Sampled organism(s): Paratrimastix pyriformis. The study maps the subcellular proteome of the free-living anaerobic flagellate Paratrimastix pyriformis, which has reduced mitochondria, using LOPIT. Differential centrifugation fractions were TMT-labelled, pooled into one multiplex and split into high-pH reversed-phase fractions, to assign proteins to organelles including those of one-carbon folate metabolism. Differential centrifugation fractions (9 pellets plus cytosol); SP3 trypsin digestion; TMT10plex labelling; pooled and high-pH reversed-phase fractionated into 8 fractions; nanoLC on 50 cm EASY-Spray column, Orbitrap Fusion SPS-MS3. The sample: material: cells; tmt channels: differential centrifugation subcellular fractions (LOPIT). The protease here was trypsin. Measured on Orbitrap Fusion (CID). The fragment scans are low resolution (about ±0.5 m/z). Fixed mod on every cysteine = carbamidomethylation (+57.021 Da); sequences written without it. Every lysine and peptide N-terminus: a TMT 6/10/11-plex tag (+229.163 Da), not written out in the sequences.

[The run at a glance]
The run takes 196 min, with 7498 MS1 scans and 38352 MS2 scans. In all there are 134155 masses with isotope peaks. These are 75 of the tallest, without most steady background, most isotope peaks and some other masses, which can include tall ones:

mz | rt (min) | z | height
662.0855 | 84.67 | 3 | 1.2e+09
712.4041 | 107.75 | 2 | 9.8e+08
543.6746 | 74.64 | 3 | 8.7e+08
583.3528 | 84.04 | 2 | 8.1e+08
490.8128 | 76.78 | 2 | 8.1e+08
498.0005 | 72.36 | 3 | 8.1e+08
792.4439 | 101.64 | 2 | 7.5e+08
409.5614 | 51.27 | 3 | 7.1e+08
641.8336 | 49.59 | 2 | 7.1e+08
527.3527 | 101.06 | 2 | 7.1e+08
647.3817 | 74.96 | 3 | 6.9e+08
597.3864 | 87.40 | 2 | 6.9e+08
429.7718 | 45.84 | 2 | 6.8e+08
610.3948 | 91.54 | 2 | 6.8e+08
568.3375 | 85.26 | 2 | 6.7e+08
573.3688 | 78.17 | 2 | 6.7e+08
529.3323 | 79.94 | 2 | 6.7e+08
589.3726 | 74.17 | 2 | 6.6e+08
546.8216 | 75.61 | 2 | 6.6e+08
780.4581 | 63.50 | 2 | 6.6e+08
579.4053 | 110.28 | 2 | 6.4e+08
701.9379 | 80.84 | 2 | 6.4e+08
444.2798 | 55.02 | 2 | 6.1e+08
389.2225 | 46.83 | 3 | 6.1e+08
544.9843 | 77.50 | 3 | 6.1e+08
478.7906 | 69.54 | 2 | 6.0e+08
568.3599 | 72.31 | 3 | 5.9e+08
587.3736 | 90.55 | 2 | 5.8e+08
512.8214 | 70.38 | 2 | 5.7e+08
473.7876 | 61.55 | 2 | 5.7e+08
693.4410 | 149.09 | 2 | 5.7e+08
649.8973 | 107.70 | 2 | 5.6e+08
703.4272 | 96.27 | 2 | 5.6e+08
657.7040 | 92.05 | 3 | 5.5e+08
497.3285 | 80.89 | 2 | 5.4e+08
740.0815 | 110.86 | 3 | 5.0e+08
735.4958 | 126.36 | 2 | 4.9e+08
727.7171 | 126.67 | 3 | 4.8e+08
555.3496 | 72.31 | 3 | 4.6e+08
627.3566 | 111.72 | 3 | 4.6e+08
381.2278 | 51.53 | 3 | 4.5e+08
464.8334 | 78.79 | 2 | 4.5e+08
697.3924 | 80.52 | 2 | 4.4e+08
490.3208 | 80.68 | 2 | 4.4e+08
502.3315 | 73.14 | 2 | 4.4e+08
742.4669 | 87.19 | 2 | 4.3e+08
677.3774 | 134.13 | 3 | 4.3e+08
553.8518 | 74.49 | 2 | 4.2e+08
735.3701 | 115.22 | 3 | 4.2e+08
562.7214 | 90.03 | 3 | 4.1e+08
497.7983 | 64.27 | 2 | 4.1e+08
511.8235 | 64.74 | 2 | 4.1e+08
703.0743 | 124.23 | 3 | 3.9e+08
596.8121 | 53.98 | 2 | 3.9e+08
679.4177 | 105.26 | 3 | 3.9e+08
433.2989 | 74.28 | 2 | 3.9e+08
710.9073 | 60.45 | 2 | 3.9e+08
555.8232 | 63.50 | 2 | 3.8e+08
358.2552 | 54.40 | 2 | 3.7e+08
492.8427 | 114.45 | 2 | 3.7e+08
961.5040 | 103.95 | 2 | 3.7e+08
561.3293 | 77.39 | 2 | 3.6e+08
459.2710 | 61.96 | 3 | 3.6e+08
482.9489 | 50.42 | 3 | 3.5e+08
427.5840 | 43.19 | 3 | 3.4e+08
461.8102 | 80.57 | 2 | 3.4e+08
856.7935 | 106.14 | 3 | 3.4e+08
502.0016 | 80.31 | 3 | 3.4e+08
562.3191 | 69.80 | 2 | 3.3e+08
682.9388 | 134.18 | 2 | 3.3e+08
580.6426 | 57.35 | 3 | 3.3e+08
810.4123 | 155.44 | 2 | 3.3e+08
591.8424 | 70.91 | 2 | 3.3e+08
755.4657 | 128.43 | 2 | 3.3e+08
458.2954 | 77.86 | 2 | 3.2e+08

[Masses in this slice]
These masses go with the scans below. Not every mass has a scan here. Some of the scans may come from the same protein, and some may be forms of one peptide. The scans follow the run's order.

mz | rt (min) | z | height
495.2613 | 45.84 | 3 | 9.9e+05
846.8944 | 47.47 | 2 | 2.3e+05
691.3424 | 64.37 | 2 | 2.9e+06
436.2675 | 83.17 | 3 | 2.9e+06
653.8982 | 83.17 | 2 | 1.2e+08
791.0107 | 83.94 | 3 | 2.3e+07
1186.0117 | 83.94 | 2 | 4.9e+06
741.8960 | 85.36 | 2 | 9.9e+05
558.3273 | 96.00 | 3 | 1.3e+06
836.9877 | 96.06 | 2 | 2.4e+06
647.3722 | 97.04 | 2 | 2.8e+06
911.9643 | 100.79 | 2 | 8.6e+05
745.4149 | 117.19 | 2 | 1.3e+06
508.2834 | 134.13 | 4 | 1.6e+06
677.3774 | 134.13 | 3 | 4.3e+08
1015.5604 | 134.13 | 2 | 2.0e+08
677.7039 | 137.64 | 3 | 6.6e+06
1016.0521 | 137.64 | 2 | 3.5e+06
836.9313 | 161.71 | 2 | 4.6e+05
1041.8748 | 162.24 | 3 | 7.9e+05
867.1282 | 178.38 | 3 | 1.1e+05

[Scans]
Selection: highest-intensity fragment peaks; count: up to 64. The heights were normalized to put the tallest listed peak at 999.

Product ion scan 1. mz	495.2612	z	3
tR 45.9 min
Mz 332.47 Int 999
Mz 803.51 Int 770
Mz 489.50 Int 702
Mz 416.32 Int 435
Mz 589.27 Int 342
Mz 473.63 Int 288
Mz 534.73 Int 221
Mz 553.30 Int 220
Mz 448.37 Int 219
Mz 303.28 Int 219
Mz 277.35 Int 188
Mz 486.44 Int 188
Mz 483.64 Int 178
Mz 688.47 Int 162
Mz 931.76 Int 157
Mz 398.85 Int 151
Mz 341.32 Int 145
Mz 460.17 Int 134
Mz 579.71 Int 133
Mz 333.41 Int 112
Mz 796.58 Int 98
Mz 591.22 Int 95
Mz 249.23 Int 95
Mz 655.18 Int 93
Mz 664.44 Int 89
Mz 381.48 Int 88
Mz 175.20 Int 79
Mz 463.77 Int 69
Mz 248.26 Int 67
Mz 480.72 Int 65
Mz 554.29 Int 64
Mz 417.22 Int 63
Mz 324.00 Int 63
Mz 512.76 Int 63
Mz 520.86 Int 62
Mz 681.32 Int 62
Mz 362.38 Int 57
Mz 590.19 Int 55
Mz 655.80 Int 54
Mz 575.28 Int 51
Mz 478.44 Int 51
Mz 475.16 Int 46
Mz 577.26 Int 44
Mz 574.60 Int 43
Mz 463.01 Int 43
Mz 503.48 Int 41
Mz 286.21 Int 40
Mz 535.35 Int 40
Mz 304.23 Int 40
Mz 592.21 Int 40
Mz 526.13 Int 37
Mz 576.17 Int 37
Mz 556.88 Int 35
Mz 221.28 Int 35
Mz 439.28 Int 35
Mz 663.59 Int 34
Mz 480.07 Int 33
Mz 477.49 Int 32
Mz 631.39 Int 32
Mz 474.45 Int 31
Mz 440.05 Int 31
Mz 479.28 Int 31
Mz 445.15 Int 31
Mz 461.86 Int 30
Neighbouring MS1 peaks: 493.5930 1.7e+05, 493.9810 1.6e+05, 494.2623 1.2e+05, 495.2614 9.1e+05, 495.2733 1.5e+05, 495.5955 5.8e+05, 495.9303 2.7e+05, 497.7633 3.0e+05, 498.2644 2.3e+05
Putative peptide: TEEVDQHLQR
ID confidence: 99%
Peak assignments: y1+ at 175.20, y2+ at 303.28, y3+ at 416.32, y4+ at 553.30, y4++ at 277.35, y5+ at 681.32, y5++ at 341.32, y6+ at 796.58, y6++ at 398.85, y7++ at 448.37, b2+ at 460.17, b3+ at 589.27, b4+ at 688.47, b5+ at 803.51, b6+ at 931.76, b7++ at 534.73, b8++ at 591.22, y5-NH3+ at 664.44, prec-H2O+++ at 489.50, y3+ iso1 at 417.22, y4+ iso1 at 554.29, b3+ iso1 at 590.19

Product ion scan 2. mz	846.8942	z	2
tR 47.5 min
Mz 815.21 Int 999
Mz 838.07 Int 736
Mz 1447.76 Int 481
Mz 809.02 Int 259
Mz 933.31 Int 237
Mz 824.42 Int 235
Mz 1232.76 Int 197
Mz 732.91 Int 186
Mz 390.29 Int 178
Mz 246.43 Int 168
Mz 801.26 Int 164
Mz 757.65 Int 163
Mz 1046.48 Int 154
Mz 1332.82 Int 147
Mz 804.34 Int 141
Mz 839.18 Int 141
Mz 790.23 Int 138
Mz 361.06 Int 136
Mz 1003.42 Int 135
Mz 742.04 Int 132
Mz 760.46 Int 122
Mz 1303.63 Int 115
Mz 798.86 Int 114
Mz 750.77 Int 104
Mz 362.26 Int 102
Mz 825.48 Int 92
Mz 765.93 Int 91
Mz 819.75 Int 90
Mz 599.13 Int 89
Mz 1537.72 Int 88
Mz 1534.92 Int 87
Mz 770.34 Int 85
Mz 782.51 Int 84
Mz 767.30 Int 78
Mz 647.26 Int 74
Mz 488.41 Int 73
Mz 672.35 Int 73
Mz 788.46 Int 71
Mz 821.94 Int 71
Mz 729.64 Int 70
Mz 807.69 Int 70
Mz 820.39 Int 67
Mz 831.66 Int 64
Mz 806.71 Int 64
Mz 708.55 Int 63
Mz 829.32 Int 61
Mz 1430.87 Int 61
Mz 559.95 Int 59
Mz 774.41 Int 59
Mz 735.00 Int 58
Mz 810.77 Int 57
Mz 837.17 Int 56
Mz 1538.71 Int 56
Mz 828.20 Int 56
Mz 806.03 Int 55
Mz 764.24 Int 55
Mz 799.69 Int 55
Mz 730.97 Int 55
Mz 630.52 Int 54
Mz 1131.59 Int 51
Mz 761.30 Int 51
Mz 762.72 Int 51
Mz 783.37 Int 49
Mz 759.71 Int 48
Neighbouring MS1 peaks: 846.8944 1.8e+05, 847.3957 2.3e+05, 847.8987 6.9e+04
Putative peptide: CATQNELNGDDAR
ID confidence: 99%
Peak assignments: y2+ at 246.43, y3+ at 361.06, y6+ at 647.26, y7+ at 760.46, y9+ at 1003.42, y10+ at 1131.59, y11+ at 1232.76, y12+ at 1303.63, b1+ at 390.29, b5+ at 804.34, b6+ at 933.31, b7+ at 1046.48, b10+ at 1332.82, b11+ at 1447.76, b4-H2O+ at 672.35, prec-H2O++ at 838.07, y7+ iso1 at 761.30

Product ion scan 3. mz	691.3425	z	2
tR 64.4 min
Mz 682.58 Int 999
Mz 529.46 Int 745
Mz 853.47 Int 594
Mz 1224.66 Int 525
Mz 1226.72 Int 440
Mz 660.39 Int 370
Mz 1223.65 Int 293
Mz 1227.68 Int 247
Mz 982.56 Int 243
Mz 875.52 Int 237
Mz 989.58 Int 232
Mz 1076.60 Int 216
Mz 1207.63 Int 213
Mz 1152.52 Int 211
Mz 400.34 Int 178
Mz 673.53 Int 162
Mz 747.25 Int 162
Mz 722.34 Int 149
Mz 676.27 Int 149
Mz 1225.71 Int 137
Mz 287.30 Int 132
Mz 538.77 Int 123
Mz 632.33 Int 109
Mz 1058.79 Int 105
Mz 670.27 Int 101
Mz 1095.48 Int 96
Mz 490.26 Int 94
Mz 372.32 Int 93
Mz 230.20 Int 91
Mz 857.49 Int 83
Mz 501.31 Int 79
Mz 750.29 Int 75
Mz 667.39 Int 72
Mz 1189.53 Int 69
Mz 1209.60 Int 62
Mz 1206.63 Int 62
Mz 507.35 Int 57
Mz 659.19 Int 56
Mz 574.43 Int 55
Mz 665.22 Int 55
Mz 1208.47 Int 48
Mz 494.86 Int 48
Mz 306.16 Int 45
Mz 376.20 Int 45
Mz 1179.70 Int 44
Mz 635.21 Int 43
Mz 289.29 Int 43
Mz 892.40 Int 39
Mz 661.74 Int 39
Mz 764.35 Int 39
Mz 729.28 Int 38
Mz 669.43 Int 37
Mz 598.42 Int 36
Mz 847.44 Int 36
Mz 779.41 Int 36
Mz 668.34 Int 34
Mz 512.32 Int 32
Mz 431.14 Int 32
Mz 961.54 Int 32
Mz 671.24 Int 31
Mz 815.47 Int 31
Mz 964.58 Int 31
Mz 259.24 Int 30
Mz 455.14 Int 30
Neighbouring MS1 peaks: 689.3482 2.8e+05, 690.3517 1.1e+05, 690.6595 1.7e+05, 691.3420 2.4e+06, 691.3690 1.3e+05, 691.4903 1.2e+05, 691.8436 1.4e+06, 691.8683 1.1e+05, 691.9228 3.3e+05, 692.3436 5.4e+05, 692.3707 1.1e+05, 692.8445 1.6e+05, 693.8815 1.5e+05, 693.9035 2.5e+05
Putative peptide: GLEMSQNSMR
ID confidence: 99%
Peak assignments: y2+ at 306.16, y4+ at 507.35, y6+ at 722.34, y7+ at 853.47, y8+ at 982.56, y9+ at 1095.48, b1+ at 287.30, b2+ at 400.34, b3+ at 529.46, b4+ at 660.39, b6+ at 875.52, b7+ at 989.58, b8+ at 1076.60, b9+ at 1207.63, y2-NH3+ at 289.29, y3-NH3+ at 376.20, y4-NH3+ at 490.26, y8-H2O+ at 964.58, b3-NH3+ at 512.32, b6-H2O+ at 857.49, b9-H2O+ at 1189.53, a1+ at 259.24, a2+ at 372.32, a3+ at 501.31, a7+ at 961.54, a9+ at 1179.70, prec-H2O++ at 682.58, b9+ iso1 at 1208.47

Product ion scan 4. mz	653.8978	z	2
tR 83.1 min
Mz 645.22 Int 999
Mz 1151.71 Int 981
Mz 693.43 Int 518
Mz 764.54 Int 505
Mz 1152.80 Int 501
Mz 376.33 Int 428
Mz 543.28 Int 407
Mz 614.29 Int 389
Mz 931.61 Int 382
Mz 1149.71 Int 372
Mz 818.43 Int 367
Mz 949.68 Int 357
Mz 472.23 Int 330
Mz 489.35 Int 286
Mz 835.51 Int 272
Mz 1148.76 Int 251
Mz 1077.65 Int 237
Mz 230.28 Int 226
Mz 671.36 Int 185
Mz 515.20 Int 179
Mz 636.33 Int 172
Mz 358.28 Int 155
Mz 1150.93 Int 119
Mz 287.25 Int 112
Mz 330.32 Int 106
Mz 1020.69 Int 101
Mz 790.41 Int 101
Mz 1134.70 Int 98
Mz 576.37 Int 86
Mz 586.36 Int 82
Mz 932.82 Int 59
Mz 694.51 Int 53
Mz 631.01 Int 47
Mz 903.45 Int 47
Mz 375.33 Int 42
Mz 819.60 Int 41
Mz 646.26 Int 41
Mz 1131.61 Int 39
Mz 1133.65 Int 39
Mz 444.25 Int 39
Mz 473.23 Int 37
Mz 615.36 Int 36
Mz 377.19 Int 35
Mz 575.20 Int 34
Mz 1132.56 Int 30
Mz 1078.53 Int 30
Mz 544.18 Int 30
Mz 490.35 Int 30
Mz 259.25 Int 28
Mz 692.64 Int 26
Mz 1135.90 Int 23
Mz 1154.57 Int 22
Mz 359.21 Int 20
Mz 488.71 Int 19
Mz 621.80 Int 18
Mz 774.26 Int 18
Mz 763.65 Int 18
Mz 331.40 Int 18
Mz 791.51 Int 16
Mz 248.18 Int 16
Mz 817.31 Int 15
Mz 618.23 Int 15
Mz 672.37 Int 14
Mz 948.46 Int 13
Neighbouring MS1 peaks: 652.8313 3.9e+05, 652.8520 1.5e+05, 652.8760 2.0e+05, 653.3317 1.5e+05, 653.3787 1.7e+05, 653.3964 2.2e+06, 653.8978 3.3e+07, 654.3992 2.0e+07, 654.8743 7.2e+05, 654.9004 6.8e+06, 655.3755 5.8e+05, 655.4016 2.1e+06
Putative peptide: GANAAGFLK
ID confidence: 99%
Peak assignments: y1+ at 376.33, y2+ at 489.35, y3+ at 636.33, y4+ at 693.43, y5+ at 764.54, y6+ at 835.51, y7+ at 949.68, y8+ at 1020.69, b1+ at 287.25, b3+ at 472.23, b4+ at 543.28, b5+ at 614.29, b6+ at 671.36, b7+ at 818.43, b8+ at 931.61, a1+ at 259.25, a2+ at 330.32, a3+ at 444.25, a5+ at 586.36, a7+ at 790.41, a8+ at 903.45, b2+ or y1-H2O+ at 358.28, prec-H2O++ at 645.22, y1+ iso1 at 377.19, b3+ iso1 at 473.23, y2+ iso1 at 490.35, b4+ iso1 at 544.18, b5+ iso1 at 615.36, b6+ iso1 at 672.37, y4+ iso1 at 694.51, b7+ iso1 at 819.60

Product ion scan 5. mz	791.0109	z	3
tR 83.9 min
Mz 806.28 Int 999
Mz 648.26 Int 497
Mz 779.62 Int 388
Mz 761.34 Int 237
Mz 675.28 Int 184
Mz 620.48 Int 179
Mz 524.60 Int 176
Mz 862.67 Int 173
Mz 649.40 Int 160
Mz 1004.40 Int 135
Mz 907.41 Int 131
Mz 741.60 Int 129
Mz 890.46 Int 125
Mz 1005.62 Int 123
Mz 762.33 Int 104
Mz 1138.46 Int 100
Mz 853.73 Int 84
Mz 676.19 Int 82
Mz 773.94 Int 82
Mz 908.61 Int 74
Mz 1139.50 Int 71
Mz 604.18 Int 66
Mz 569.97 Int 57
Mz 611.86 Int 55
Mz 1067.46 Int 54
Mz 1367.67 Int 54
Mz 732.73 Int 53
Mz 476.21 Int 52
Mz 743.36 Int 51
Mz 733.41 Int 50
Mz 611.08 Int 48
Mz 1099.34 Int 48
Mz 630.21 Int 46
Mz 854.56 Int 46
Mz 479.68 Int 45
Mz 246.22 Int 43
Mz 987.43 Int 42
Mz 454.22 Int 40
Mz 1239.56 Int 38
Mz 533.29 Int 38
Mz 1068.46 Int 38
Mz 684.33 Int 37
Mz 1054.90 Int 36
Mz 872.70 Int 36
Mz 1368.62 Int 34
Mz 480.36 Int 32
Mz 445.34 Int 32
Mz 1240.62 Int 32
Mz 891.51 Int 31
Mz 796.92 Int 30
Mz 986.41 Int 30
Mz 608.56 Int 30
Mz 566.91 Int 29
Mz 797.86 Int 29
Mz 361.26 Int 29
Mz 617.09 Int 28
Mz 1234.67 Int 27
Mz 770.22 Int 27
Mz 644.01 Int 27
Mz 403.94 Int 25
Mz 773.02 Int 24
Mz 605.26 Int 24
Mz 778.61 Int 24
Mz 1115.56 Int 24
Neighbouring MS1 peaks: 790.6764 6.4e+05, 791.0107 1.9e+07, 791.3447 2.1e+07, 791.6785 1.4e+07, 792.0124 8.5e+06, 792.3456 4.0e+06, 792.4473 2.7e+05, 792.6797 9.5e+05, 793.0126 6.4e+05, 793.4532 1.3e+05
Putative peptide: CDVAMTCATQNELN(+0.98)GDDAR
ID confidence: 98%
Peak assignments: y2+ at 246.22, y3+ at 361.26, y4+ at 476.21, y5+ at 533.29, y6+ at 648.26, y7+ at 761.34, y8+ at 890.46, y9+ at 1004.40, y10++ at 566.91, b3+ at 604.18, b4+ at 675.28, b6+ at 907.41, b7+ at 1067.46, b8+ at 1138.46, b9+ at 1239.56, b9++ at 620.48, b10+ at 1367.67, b10++ at 684.33, b11++ at 741.60, b13++ at 862.67, y6-H2O+ at 630.21, y7-H2O+ at 743.36, y9-H2O+ at 986.41, y9-NH3+ at 987.43, b12-H2O++ at 796.92, b5+ or b12++ at 806.28, b3+ iso1 at 605.26, y6+ iso1 at 649.40, b4+ iso1 at 676.19, y7+ iso1 at 762.33, y8+ iso1 at 891.51, b6+ iso1 at 908.61, b7+ iso1 at 1068.46, b8+ iso1 at 1139.50, b9+ iso1 at 1240.62, b10+ iso1 at 1368.62

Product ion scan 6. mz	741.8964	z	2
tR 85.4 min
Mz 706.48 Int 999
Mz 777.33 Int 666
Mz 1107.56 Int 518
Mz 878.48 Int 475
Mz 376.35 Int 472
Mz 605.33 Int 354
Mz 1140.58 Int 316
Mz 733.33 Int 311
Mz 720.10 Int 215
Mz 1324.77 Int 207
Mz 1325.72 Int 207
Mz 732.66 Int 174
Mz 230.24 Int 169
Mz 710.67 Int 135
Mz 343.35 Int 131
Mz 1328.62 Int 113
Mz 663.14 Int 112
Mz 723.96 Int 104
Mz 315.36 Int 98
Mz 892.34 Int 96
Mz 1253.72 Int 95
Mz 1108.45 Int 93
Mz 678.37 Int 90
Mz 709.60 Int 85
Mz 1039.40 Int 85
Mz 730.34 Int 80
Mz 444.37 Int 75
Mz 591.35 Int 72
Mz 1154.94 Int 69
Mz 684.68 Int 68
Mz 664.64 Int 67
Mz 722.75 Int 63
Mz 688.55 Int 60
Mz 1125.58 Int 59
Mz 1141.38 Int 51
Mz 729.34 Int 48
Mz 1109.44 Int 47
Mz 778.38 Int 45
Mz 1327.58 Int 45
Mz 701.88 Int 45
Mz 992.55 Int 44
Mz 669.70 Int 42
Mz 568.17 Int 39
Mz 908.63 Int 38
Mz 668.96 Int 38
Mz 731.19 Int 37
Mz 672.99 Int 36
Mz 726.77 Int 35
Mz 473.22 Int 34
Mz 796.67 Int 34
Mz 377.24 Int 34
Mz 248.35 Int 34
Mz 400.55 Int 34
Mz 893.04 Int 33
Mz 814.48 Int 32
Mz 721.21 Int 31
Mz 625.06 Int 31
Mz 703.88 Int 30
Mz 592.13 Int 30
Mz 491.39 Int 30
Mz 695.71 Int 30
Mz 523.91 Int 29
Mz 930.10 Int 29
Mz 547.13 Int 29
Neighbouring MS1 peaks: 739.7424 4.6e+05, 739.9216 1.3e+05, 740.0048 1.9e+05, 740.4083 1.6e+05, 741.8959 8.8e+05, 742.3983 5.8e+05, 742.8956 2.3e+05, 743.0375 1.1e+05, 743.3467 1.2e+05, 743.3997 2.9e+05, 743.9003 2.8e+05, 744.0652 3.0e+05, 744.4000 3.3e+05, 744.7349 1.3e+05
Putative peptide: ITFDGDNDK
ID confidence: 99%
Peak assignments: y1+ at 376.35, y2+ at 491.39, y3+ at 605.33, y5+ at 777.33, y6+ at 892.34, y7+ at 1039.40, y8+ at 1140.58, b1+ at 343.35, b2+ at 444.37, b3+ at 591.35, b4+ at 706.48, b6+ at 878.48, b7+ at 992.55, b8+ at 1107.56, b4-H2O+ at 688.55, a1+ at 315.36, a4+ at 678.37, prec-H2O++ at 733.33, y1+ iso1 at 377.24, y5+ iso1 at 778.38, b8+ iso1 at 1108.45

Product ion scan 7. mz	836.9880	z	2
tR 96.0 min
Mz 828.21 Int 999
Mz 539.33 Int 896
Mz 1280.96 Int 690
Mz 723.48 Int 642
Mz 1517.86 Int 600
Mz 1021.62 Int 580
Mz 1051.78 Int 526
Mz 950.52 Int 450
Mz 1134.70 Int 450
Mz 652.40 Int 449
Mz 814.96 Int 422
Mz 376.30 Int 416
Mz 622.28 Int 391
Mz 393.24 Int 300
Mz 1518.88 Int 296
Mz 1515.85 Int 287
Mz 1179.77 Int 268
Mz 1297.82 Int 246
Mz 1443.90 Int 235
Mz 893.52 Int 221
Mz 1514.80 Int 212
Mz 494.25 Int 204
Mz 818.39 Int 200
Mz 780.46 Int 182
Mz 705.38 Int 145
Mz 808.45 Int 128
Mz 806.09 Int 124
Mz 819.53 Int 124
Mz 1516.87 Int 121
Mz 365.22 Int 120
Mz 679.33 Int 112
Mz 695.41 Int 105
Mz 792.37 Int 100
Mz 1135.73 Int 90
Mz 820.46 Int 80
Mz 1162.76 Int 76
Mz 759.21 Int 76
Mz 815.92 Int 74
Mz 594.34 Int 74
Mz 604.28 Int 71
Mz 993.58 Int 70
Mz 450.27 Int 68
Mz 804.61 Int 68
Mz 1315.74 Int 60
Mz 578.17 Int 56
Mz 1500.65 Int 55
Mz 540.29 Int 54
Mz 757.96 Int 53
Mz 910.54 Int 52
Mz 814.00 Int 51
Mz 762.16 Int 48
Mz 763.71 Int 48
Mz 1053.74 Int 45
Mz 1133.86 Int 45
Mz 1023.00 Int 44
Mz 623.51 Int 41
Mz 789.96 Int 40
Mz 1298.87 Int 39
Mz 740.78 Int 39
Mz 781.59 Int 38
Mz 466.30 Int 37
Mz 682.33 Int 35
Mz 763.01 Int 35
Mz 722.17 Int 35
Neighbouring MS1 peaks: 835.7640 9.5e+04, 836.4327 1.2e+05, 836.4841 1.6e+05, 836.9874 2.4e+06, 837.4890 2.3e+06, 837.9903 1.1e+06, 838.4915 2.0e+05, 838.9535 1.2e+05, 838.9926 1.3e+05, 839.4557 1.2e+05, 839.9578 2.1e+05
Putative peptide: YTQTLGQIYK
ID confidence: 99%
Peak assignments: y1+ at 376.30, y2+ at 539.33, y3+ at 652.40, y4+ at 780.46, y6+ at 950.52, y7+ at 1051.78, y8+ at 1179.77, y9+ at 1280.96, b1+ at 393.24, b2+ at 494.25, b3+ at 622.28, b4+ at 723.48, b6+ at 893.52, b7+ at 1021.62, b8+ at 1134.70, b9+ at 1297.82, y8-NH3+ at 1162.76, b3-H2O+ at 604.28, b4-H2O+ at 705.38, b5-H2O+ at 818.39, a1+ at 365.22, a2+ at 466.30, a3+ at 594.34, a4+ at 695.41, a5+ at 808.45, a7+ at 993.58, prec-H2O++ at 828.21, y2+ iso1 at 540.29, y4+ iso1 at 781.59, b5-H2O+ iso1 at 819.53, b8+ iso1 at 1135.73, b9+ iso1 at 1298.87

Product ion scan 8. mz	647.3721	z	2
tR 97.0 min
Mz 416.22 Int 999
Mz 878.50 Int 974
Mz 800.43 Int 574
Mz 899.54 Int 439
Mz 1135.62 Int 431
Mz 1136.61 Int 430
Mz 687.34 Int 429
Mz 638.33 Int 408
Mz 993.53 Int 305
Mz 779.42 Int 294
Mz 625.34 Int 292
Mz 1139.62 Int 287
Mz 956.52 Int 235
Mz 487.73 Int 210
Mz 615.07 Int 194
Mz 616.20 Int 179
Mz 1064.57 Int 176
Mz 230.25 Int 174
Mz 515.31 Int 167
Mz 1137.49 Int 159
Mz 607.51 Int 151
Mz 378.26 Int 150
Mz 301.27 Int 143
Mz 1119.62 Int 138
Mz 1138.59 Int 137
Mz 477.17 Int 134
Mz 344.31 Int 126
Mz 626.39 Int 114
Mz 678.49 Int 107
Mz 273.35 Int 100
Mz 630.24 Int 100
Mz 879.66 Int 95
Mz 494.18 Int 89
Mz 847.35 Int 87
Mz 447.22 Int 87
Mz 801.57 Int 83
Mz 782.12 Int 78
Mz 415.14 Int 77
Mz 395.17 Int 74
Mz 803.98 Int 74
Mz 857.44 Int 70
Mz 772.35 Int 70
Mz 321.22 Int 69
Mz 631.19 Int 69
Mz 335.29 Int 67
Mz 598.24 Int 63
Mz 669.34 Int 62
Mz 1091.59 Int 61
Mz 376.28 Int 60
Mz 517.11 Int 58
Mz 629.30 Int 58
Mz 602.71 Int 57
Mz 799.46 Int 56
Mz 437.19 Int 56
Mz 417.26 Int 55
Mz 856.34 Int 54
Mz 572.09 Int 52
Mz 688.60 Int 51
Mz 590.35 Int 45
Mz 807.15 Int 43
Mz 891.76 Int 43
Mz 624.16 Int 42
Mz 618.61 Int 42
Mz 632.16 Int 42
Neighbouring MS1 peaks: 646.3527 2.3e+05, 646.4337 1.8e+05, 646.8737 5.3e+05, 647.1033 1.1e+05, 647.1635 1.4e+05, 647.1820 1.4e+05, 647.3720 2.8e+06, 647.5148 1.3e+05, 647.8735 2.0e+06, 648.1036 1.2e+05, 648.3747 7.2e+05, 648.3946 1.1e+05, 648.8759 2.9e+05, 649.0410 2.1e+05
Putative peptide: ADVTAIVGYR
ID confidence: 99%
Peak assignments: y3+ at 395.17, y4+ at 494.18, y6+ at 678.49, y7+ at 779.42, y8+ at 878.50, y9+ at 993.53, b1+ at 301.27, b2+ at 416.22, b3+ at 515.31, b5+ at 687.34, b6+ at 800.43, b7+ at 899.54, b8+ at 956.52, b9+ at 1119.62, y2-NH3+ at 321.22, y3-NH3+ at 378.26, y4-NH3+ at 477.17, y5-NH3+ at 590.35, b4-H2O+ at 598.24, b5-H2O+ at 669.34, a9+ at 1091.59, prec-H2O++ at 638.33, b2+ iso1 at 417.26, b6+ iso1 at 801.57, y8+ iso1 at 879.66

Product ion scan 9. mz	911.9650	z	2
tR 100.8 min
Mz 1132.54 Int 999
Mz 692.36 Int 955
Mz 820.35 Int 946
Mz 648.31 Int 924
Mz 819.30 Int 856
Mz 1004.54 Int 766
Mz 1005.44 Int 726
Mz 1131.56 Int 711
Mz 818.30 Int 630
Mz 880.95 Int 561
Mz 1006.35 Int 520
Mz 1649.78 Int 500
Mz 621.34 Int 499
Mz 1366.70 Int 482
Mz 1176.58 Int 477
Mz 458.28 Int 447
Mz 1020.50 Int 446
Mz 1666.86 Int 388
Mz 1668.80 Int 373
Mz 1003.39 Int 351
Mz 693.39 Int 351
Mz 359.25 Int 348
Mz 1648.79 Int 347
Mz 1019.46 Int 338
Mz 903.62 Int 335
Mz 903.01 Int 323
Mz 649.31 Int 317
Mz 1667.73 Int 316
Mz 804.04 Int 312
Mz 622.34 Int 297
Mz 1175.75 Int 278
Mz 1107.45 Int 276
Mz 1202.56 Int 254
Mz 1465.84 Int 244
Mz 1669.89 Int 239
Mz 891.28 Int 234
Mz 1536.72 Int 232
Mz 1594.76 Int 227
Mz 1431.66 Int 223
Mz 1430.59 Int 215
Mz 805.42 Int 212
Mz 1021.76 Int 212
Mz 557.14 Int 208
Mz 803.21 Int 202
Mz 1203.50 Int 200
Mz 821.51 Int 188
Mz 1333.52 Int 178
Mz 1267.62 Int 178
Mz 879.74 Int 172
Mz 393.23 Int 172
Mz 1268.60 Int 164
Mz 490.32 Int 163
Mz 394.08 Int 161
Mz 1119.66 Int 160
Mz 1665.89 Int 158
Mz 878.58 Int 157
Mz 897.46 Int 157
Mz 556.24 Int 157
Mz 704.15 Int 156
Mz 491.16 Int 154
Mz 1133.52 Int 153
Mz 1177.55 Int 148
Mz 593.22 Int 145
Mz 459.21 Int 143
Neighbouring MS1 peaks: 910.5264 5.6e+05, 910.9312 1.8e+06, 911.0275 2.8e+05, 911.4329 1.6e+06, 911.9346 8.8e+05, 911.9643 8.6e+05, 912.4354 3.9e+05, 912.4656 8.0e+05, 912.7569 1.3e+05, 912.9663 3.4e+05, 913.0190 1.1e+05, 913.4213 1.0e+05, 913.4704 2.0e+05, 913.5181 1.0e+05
Putative peptide: EVYAPASLDCAELR
ID confidence: 90%
Peak assignments: y5+ at 648.31, y10+ at 1131.56, y11+ at 1202.56, b1+ at 359.25, b2+ at 458.28, b3+ at 621.34, b4+ at 692.36, b9+ at 1175.75, b13+ at 1648.79, prec-H2O++ at 903.01, b2+ iso1 at 459.21, y5+ iso1 at 649.31, b4+ iso1 at 693.39, y11+ iso1 at 1203.50

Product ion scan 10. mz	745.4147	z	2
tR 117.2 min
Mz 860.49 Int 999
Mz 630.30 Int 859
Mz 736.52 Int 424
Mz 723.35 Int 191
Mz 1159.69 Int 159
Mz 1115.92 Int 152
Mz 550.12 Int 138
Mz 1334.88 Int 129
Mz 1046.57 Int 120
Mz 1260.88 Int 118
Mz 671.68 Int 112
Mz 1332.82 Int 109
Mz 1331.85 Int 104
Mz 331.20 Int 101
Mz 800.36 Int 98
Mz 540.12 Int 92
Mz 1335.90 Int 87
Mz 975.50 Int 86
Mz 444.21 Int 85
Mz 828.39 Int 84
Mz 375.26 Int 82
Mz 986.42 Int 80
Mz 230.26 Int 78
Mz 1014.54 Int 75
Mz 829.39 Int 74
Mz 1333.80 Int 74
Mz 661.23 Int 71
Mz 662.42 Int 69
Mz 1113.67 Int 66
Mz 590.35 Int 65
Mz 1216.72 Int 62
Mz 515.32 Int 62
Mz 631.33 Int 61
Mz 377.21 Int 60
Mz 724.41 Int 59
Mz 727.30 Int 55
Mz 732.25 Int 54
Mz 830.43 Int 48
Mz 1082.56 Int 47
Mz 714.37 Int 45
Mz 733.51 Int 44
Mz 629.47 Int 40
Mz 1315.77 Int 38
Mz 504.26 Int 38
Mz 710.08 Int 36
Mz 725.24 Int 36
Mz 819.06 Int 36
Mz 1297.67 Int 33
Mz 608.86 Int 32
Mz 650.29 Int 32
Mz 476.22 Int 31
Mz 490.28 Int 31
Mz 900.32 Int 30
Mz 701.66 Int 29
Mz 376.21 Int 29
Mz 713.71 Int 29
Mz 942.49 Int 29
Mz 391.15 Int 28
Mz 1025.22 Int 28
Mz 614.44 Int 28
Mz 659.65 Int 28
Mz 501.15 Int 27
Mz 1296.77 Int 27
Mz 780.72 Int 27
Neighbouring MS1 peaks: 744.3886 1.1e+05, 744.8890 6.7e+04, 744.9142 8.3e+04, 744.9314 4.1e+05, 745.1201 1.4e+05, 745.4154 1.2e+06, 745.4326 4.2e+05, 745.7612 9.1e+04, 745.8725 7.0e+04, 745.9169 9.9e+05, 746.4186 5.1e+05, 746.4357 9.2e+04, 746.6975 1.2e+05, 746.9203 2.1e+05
Putative peptide: not identified

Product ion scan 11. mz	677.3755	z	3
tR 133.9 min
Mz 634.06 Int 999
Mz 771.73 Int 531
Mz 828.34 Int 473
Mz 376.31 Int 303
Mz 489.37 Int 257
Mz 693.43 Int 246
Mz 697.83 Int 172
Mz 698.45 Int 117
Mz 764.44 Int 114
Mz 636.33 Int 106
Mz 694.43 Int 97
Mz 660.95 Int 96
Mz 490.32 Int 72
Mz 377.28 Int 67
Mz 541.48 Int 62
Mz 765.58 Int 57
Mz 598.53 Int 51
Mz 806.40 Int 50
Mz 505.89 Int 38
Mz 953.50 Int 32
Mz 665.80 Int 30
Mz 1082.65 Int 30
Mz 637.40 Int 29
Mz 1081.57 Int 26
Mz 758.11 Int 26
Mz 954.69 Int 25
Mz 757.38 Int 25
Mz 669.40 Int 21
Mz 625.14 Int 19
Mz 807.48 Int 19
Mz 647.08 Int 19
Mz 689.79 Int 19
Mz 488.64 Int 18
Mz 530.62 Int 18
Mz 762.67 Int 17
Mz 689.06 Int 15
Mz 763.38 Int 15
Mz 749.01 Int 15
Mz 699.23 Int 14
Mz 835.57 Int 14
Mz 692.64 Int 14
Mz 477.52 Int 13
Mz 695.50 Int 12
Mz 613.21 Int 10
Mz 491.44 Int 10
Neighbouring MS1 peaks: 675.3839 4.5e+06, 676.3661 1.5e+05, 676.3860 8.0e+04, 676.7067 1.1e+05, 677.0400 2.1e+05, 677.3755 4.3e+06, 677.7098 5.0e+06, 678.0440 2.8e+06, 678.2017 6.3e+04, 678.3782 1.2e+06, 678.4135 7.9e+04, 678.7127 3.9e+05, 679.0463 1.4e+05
Compared with scan 4, this peptide measures about 723.32 Da heavier. Recurring here: that scan's y1+, y2+, y3+, y4+ and y5+.
Putative peptide: GQDYLFGANAAGFLK
ID confidence: 99%
Peak assignments: y1+ at 376.31, y2+ at 489.37, y3+ at 636.33, y4+ at 693.43, y5+ at 764.44, b5+ at 806.40, b6+ at 953.50, b7++ at 505.89, b8+ at 1081.57, b8++ at 541.48, b9++ at 598.53, b10++ at 634.06, b12++ at 697.83, b13++ at 771.73, b14++ at 828.34, y1+ iso1 at 377.28, y2+ iso1 at 490.32, y3+ iso1 at 637.40, y4+ iso1 at 694.43, y5+ iso1 at 765.58, b5+ iso1 at 807.48

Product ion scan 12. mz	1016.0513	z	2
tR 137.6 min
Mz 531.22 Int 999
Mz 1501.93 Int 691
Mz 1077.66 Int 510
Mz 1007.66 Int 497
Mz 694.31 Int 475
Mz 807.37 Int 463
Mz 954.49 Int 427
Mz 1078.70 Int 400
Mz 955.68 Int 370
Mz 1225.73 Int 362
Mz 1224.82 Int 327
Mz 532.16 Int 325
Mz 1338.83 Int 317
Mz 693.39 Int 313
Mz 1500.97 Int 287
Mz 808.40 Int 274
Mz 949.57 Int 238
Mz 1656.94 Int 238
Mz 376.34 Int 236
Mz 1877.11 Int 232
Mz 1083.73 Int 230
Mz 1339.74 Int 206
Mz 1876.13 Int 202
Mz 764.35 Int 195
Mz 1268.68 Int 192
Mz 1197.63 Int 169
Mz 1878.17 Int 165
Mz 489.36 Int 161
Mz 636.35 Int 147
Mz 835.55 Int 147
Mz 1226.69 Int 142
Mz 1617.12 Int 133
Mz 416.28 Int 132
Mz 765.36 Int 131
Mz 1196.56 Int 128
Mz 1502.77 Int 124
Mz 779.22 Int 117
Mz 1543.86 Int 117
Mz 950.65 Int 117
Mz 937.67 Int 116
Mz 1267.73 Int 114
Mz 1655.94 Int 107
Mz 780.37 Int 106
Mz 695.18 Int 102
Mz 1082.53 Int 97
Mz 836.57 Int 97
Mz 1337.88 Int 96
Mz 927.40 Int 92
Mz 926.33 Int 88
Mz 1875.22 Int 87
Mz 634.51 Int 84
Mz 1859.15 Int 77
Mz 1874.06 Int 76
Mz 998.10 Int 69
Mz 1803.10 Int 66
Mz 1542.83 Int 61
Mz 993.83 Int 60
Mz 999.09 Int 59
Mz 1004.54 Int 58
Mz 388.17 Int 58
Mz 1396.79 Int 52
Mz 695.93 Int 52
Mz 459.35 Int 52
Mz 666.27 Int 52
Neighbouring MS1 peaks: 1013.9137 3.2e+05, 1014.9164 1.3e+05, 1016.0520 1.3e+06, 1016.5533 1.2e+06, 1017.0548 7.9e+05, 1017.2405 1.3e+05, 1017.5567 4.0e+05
Compared with scan 11, this peptide measures about 0.98 Da heavier. The peaks in common include scan 11's y1+, y2+, y3+, y4+ and y5+.
Putative peptide: GQ(+0.98)DYLFGANAAGFLK
ID confidence: 95%
Peak assignments: y1+ at 376.34, y2+ at 489.36, y3+ at 636.35, y4+ at 693.39, y5+ at 764.35, y6+ at 835.55, y7+ at 949.57, y9+ at 1077.66, y10+ at 1224.82, y11+ at 1337.88, y12+ at 1500.97, b2+ at 416.28, b3+ at 531.22, b4+ at 694.31, b5+ at 807.37, b6+ at 954.49, b8+ at 1082.53, b9+ at 1196.56, b10+ at 1267.73, b11+ at 1338.83, b13+ at 1542.83, b14+ at 1655.94, a2+ at 388.17, a4+ at 666.27, a6+ at 926.33, b3+ iso1 at 532.16, b4+ iso1 at 695.18, b5+ iso1 at 808.40, y6+ iso1 at 836.57, y7+ iso1 at 950.65, y9+ iso1 at 1078.70, b11+ iso1 at 1339.74

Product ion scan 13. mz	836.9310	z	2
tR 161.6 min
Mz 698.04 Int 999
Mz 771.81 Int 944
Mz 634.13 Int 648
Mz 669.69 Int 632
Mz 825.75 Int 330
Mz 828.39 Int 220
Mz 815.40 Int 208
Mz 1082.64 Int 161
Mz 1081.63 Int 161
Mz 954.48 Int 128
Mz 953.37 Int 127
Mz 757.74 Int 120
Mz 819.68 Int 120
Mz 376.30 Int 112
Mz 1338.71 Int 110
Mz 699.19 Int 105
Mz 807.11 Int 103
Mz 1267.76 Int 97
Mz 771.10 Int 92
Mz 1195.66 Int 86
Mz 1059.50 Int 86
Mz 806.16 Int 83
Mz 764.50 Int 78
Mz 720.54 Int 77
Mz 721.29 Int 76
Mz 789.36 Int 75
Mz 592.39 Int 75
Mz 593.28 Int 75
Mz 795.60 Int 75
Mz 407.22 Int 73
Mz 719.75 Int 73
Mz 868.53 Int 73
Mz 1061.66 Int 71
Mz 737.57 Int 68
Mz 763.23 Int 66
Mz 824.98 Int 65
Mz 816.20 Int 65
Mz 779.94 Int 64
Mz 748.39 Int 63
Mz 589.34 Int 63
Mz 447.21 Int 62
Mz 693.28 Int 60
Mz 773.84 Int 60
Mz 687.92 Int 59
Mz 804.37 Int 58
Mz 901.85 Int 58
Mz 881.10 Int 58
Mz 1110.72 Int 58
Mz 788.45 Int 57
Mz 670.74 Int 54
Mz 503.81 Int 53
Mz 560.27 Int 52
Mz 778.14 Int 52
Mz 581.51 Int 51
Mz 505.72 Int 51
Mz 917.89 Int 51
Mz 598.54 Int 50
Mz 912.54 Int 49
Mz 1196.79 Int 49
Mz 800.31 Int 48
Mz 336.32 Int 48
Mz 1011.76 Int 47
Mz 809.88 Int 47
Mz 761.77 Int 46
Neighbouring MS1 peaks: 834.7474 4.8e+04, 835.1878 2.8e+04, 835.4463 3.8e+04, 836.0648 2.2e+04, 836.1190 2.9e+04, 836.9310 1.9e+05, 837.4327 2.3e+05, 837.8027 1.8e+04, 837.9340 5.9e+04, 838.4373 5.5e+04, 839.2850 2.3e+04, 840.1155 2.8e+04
Against scan 11, the neutral mass is about 357.26 Da lighter. Recurring here: scan 11's b6+ and b8+. Shifted by that mass: that scan's y4+ to 336.32 (y3+ here), y5+ to 407.22 (y4+ here).
Putative peptide: GQDYLFGANAAGFL
ID confidence: 90%
Peak assignments: y3+ at 336.32, y4+ at 407.22, y6+ at 592.39, y8+ at 720.54, b4+ at 693.28, b6+ at 953.37, b8+ at 1081.63, b9+ at 1195.66, b5-H2O+ at 788.45, b5-NH3+ at 789.36, b9+ iso1 at 1196.79

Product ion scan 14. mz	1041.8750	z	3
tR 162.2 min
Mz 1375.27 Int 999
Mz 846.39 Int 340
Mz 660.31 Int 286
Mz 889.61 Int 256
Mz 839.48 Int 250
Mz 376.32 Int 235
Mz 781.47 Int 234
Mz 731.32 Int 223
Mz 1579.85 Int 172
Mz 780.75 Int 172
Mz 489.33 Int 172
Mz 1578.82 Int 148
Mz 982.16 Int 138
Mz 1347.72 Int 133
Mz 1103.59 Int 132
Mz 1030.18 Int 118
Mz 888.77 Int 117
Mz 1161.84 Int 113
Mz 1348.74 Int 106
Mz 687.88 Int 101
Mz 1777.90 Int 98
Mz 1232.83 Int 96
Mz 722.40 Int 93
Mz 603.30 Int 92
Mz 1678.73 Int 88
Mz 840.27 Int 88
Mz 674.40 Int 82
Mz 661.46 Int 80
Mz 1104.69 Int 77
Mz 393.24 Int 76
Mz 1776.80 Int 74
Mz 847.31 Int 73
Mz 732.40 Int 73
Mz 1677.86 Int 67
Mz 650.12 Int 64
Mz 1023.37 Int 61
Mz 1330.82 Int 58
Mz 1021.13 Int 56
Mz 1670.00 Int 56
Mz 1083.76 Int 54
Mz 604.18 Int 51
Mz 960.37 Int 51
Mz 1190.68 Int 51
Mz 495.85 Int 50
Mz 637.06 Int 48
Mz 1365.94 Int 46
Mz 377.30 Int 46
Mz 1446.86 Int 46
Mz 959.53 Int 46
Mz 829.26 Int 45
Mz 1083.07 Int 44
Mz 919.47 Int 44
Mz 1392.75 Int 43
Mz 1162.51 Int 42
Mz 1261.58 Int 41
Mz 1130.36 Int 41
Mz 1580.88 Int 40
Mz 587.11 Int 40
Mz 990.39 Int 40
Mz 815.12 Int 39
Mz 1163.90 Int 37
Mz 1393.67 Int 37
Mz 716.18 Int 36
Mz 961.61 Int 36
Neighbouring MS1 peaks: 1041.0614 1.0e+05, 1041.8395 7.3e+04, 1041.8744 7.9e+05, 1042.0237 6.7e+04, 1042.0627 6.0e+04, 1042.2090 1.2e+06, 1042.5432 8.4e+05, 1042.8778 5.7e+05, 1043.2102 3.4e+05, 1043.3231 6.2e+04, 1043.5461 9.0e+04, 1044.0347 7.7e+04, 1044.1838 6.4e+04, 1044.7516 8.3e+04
Putative peptide: YPCPGDALSTTSVVVWDSLDAGNLK
ID confidence: 99%
Peak assignments: y1+ at 376.32, y2+ at 489.33, y3+ at 603.30, y4+ at 660.31, y5+ at 731.32, y6+ at 846.39, y7+ at 959.53, y9+ at 1161.84, y10+ at 1347.72, y10++ at 674.40, y11+ at 1446.86, b1+ at 393.24, b3+ at 650.12, b6+ at 919.47, b7+ at 990.39, b8+ at 1103.59, b9+ at 1190.68, b11+ at 1392.75, b13+ at 1578.82, b14+ at 1677.86, b14++ at 839.48, b15+ at 1776.80, b15++ at 888.77, b16++ at 982.16, b18++ at 1083.07, b21++ at 1232.83, y10-NH3+ at 1330.82, b13-H2O++ at 780.75, y1+ iso1 at 377.30, y4+ iso1 at 661.46, y5+ iso1 at 732.40, y6+ iso1 at 847.31, b8+ iso1 at 1104.69, y10+ iso1 at 1348.74, b11+ iso1 at 1393.67, b13+ iso1 at 1579.85, b15+ iso1 at 1777.90

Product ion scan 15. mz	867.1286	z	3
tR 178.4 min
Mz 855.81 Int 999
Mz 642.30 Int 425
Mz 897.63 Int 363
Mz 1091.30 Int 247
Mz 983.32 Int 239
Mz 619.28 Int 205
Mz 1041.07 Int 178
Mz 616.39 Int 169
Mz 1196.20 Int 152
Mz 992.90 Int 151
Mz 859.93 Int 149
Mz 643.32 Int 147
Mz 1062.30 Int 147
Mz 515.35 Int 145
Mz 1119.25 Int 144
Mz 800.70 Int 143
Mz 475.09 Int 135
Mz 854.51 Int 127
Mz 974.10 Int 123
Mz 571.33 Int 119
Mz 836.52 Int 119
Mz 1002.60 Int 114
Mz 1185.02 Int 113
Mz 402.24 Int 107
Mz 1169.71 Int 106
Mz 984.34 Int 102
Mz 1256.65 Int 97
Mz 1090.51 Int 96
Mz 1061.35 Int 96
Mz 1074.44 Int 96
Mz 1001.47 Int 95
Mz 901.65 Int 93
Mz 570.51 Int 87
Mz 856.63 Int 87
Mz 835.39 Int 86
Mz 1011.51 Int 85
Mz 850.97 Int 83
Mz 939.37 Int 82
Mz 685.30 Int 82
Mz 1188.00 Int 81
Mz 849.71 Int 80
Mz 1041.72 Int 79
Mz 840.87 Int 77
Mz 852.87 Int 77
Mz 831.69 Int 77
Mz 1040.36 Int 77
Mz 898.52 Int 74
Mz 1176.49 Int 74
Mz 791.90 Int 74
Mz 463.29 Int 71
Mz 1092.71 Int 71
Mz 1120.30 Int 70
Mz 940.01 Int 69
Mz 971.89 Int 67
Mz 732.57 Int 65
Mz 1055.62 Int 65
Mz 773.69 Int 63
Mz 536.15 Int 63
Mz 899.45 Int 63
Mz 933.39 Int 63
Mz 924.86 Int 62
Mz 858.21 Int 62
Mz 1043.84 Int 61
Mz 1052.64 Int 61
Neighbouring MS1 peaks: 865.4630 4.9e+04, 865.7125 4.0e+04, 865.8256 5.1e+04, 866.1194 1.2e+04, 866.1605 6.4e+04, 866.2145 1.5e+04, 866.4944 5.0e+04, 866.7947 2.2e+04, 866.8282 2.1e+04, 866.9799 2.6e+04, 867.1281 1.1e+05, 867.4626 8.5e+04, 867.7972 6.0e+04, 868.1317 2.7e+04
Putative peptide: DLLAPLM(+15.99)CALDDEPALTLGLGR
ID confidence: 90%
Peak assignments: y4+ at 402.24, y5+ at 515.35, y6+ at 616.39, y9+ at 897.63, y12+ at 1256.65, y13++ at 685.30, b4+ at 642.30, y15-H2O++ at 791.90, b3+ or y11++ at 571.33, b19-H2O++ or y21-H2O++ at 1119.25, b4+ iso1 at 643.32, y9+ iso1 at 898.52

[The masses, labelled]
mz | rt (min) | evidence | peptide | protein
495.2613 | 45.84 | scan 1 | TEEVDQHLQR | Glutamate dehydrogenase (A0ABQ8UHX7)
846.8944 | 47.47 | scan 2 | CATQNELNGDDAR | Glutamate dehydrogenase (A0ABQ8UHX7)
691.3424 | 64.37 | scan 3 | GLEMSQNSMR | Glutamate dehydrogenase (A0ABQ8UHX7)
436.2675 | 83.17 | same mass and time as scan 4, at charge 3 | GANAAGFLK | Glutamate dehydrogenase (A0ABQ8UHX7)
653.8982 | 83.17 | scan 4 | GANAAGFLK | Glutamate dehydrogenase (A0ABQ8UHX7)
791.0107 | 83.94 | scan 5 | CDVAMTCATQNELN(+0.98)GDDAR | Glutamate dehydrogenase (A0ABQ8UHX7)
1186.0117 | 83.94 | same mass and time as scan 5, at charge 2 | CDVAMTCATQNELN(+0.98)GDDAR | Glutamate dehydrogenase (A0ABQ8UHX7)
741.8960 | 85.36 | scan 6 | ITFDGDNDK | Dipeptidyl peptidase IV (CD26) (A0ABQ8UBU6)
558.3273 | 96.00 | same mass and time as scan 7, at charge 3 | YTQTLGQIYK | Uncharacterized protein (A0ABQ8UHQ2)
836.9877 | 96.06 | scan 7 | YTQTLGQIYK | Uncharacterized protein (A0ABQ8UHQ2)
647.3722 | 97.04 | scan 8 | ADVTAIVGYR | Dipeptidyl peptidase IV (CD26) (A0ABQ8UBU6)
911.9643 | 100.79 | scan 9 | EVYAPASLDCAELR | Uncharacterized protein (A0ABQ8UHQ2)
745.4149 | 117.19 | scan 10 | not assigned | -
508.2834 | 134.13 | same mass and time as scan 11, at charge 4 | GQDYLFGANAAGFLK | Glutamate dehydrogenase (A0ABQ8UHX7)
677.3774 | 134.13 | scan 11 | GQDYLFGANAAGFLK | Glutamate dehydrogenase (A0ABQ8UHX7)
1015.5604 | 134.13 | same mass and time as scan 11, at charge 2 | GQDYLFGANAAGFLK | Glutamate dehydrogenase (A0ABQ8UHX7)
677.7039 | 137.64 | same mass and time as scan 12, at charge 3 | GQ(+0.98)DYLFGANAAGFLK | Glutamate dehydrogenase (A0ABQ8UHX7)
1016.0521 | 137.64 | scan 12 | GQ(+0.98)DYLFGANAAGFLK | Glutamate dehydrogenase (A0ABQ8UHX7)
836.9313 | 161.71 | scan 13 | GQDYLFGANAAGFL | Glutamate dehydrogenase (A0ABQ8UHX7)
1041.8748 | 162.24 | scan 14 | YPCPGDALSTTSVVVWDSLDAGNLK | Dipeptidyl peptidase IV (CD26) (A0ABQ8UBU6)
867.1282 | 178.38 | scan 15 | DLLAPLM(+15.99)CALDDEPALTLGLGR | Uncharacterized protein (A0ABQ8UHQ2)

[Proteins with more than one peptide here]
- Scans 1, 2, 3, 4, 5, 11, 12 and 13: 7 peptides of Glutamate dehydrogenase (PAPYR_6291, A0ABQ8UHX7). These scans cover residues 314-332, 380-389, 394-403 and 422-436 of its 447 residues.
- Scans 6, 8 and 14: 3 peptides of Dipeptidyl peptidase IV (CD26) (PAPYR_7888, A0ABQ8UBU6). These scans cover residues 224-232, 298-322 and 426-435 of its 820 residues.
- Scans 7, 9 and 15: 3 peptides of Uncharacterized protein (PAPYR_6449, A0ABQ8UHQ2). These scans cover residues 177-198, 215-224 and 337-350 of its 499 residues.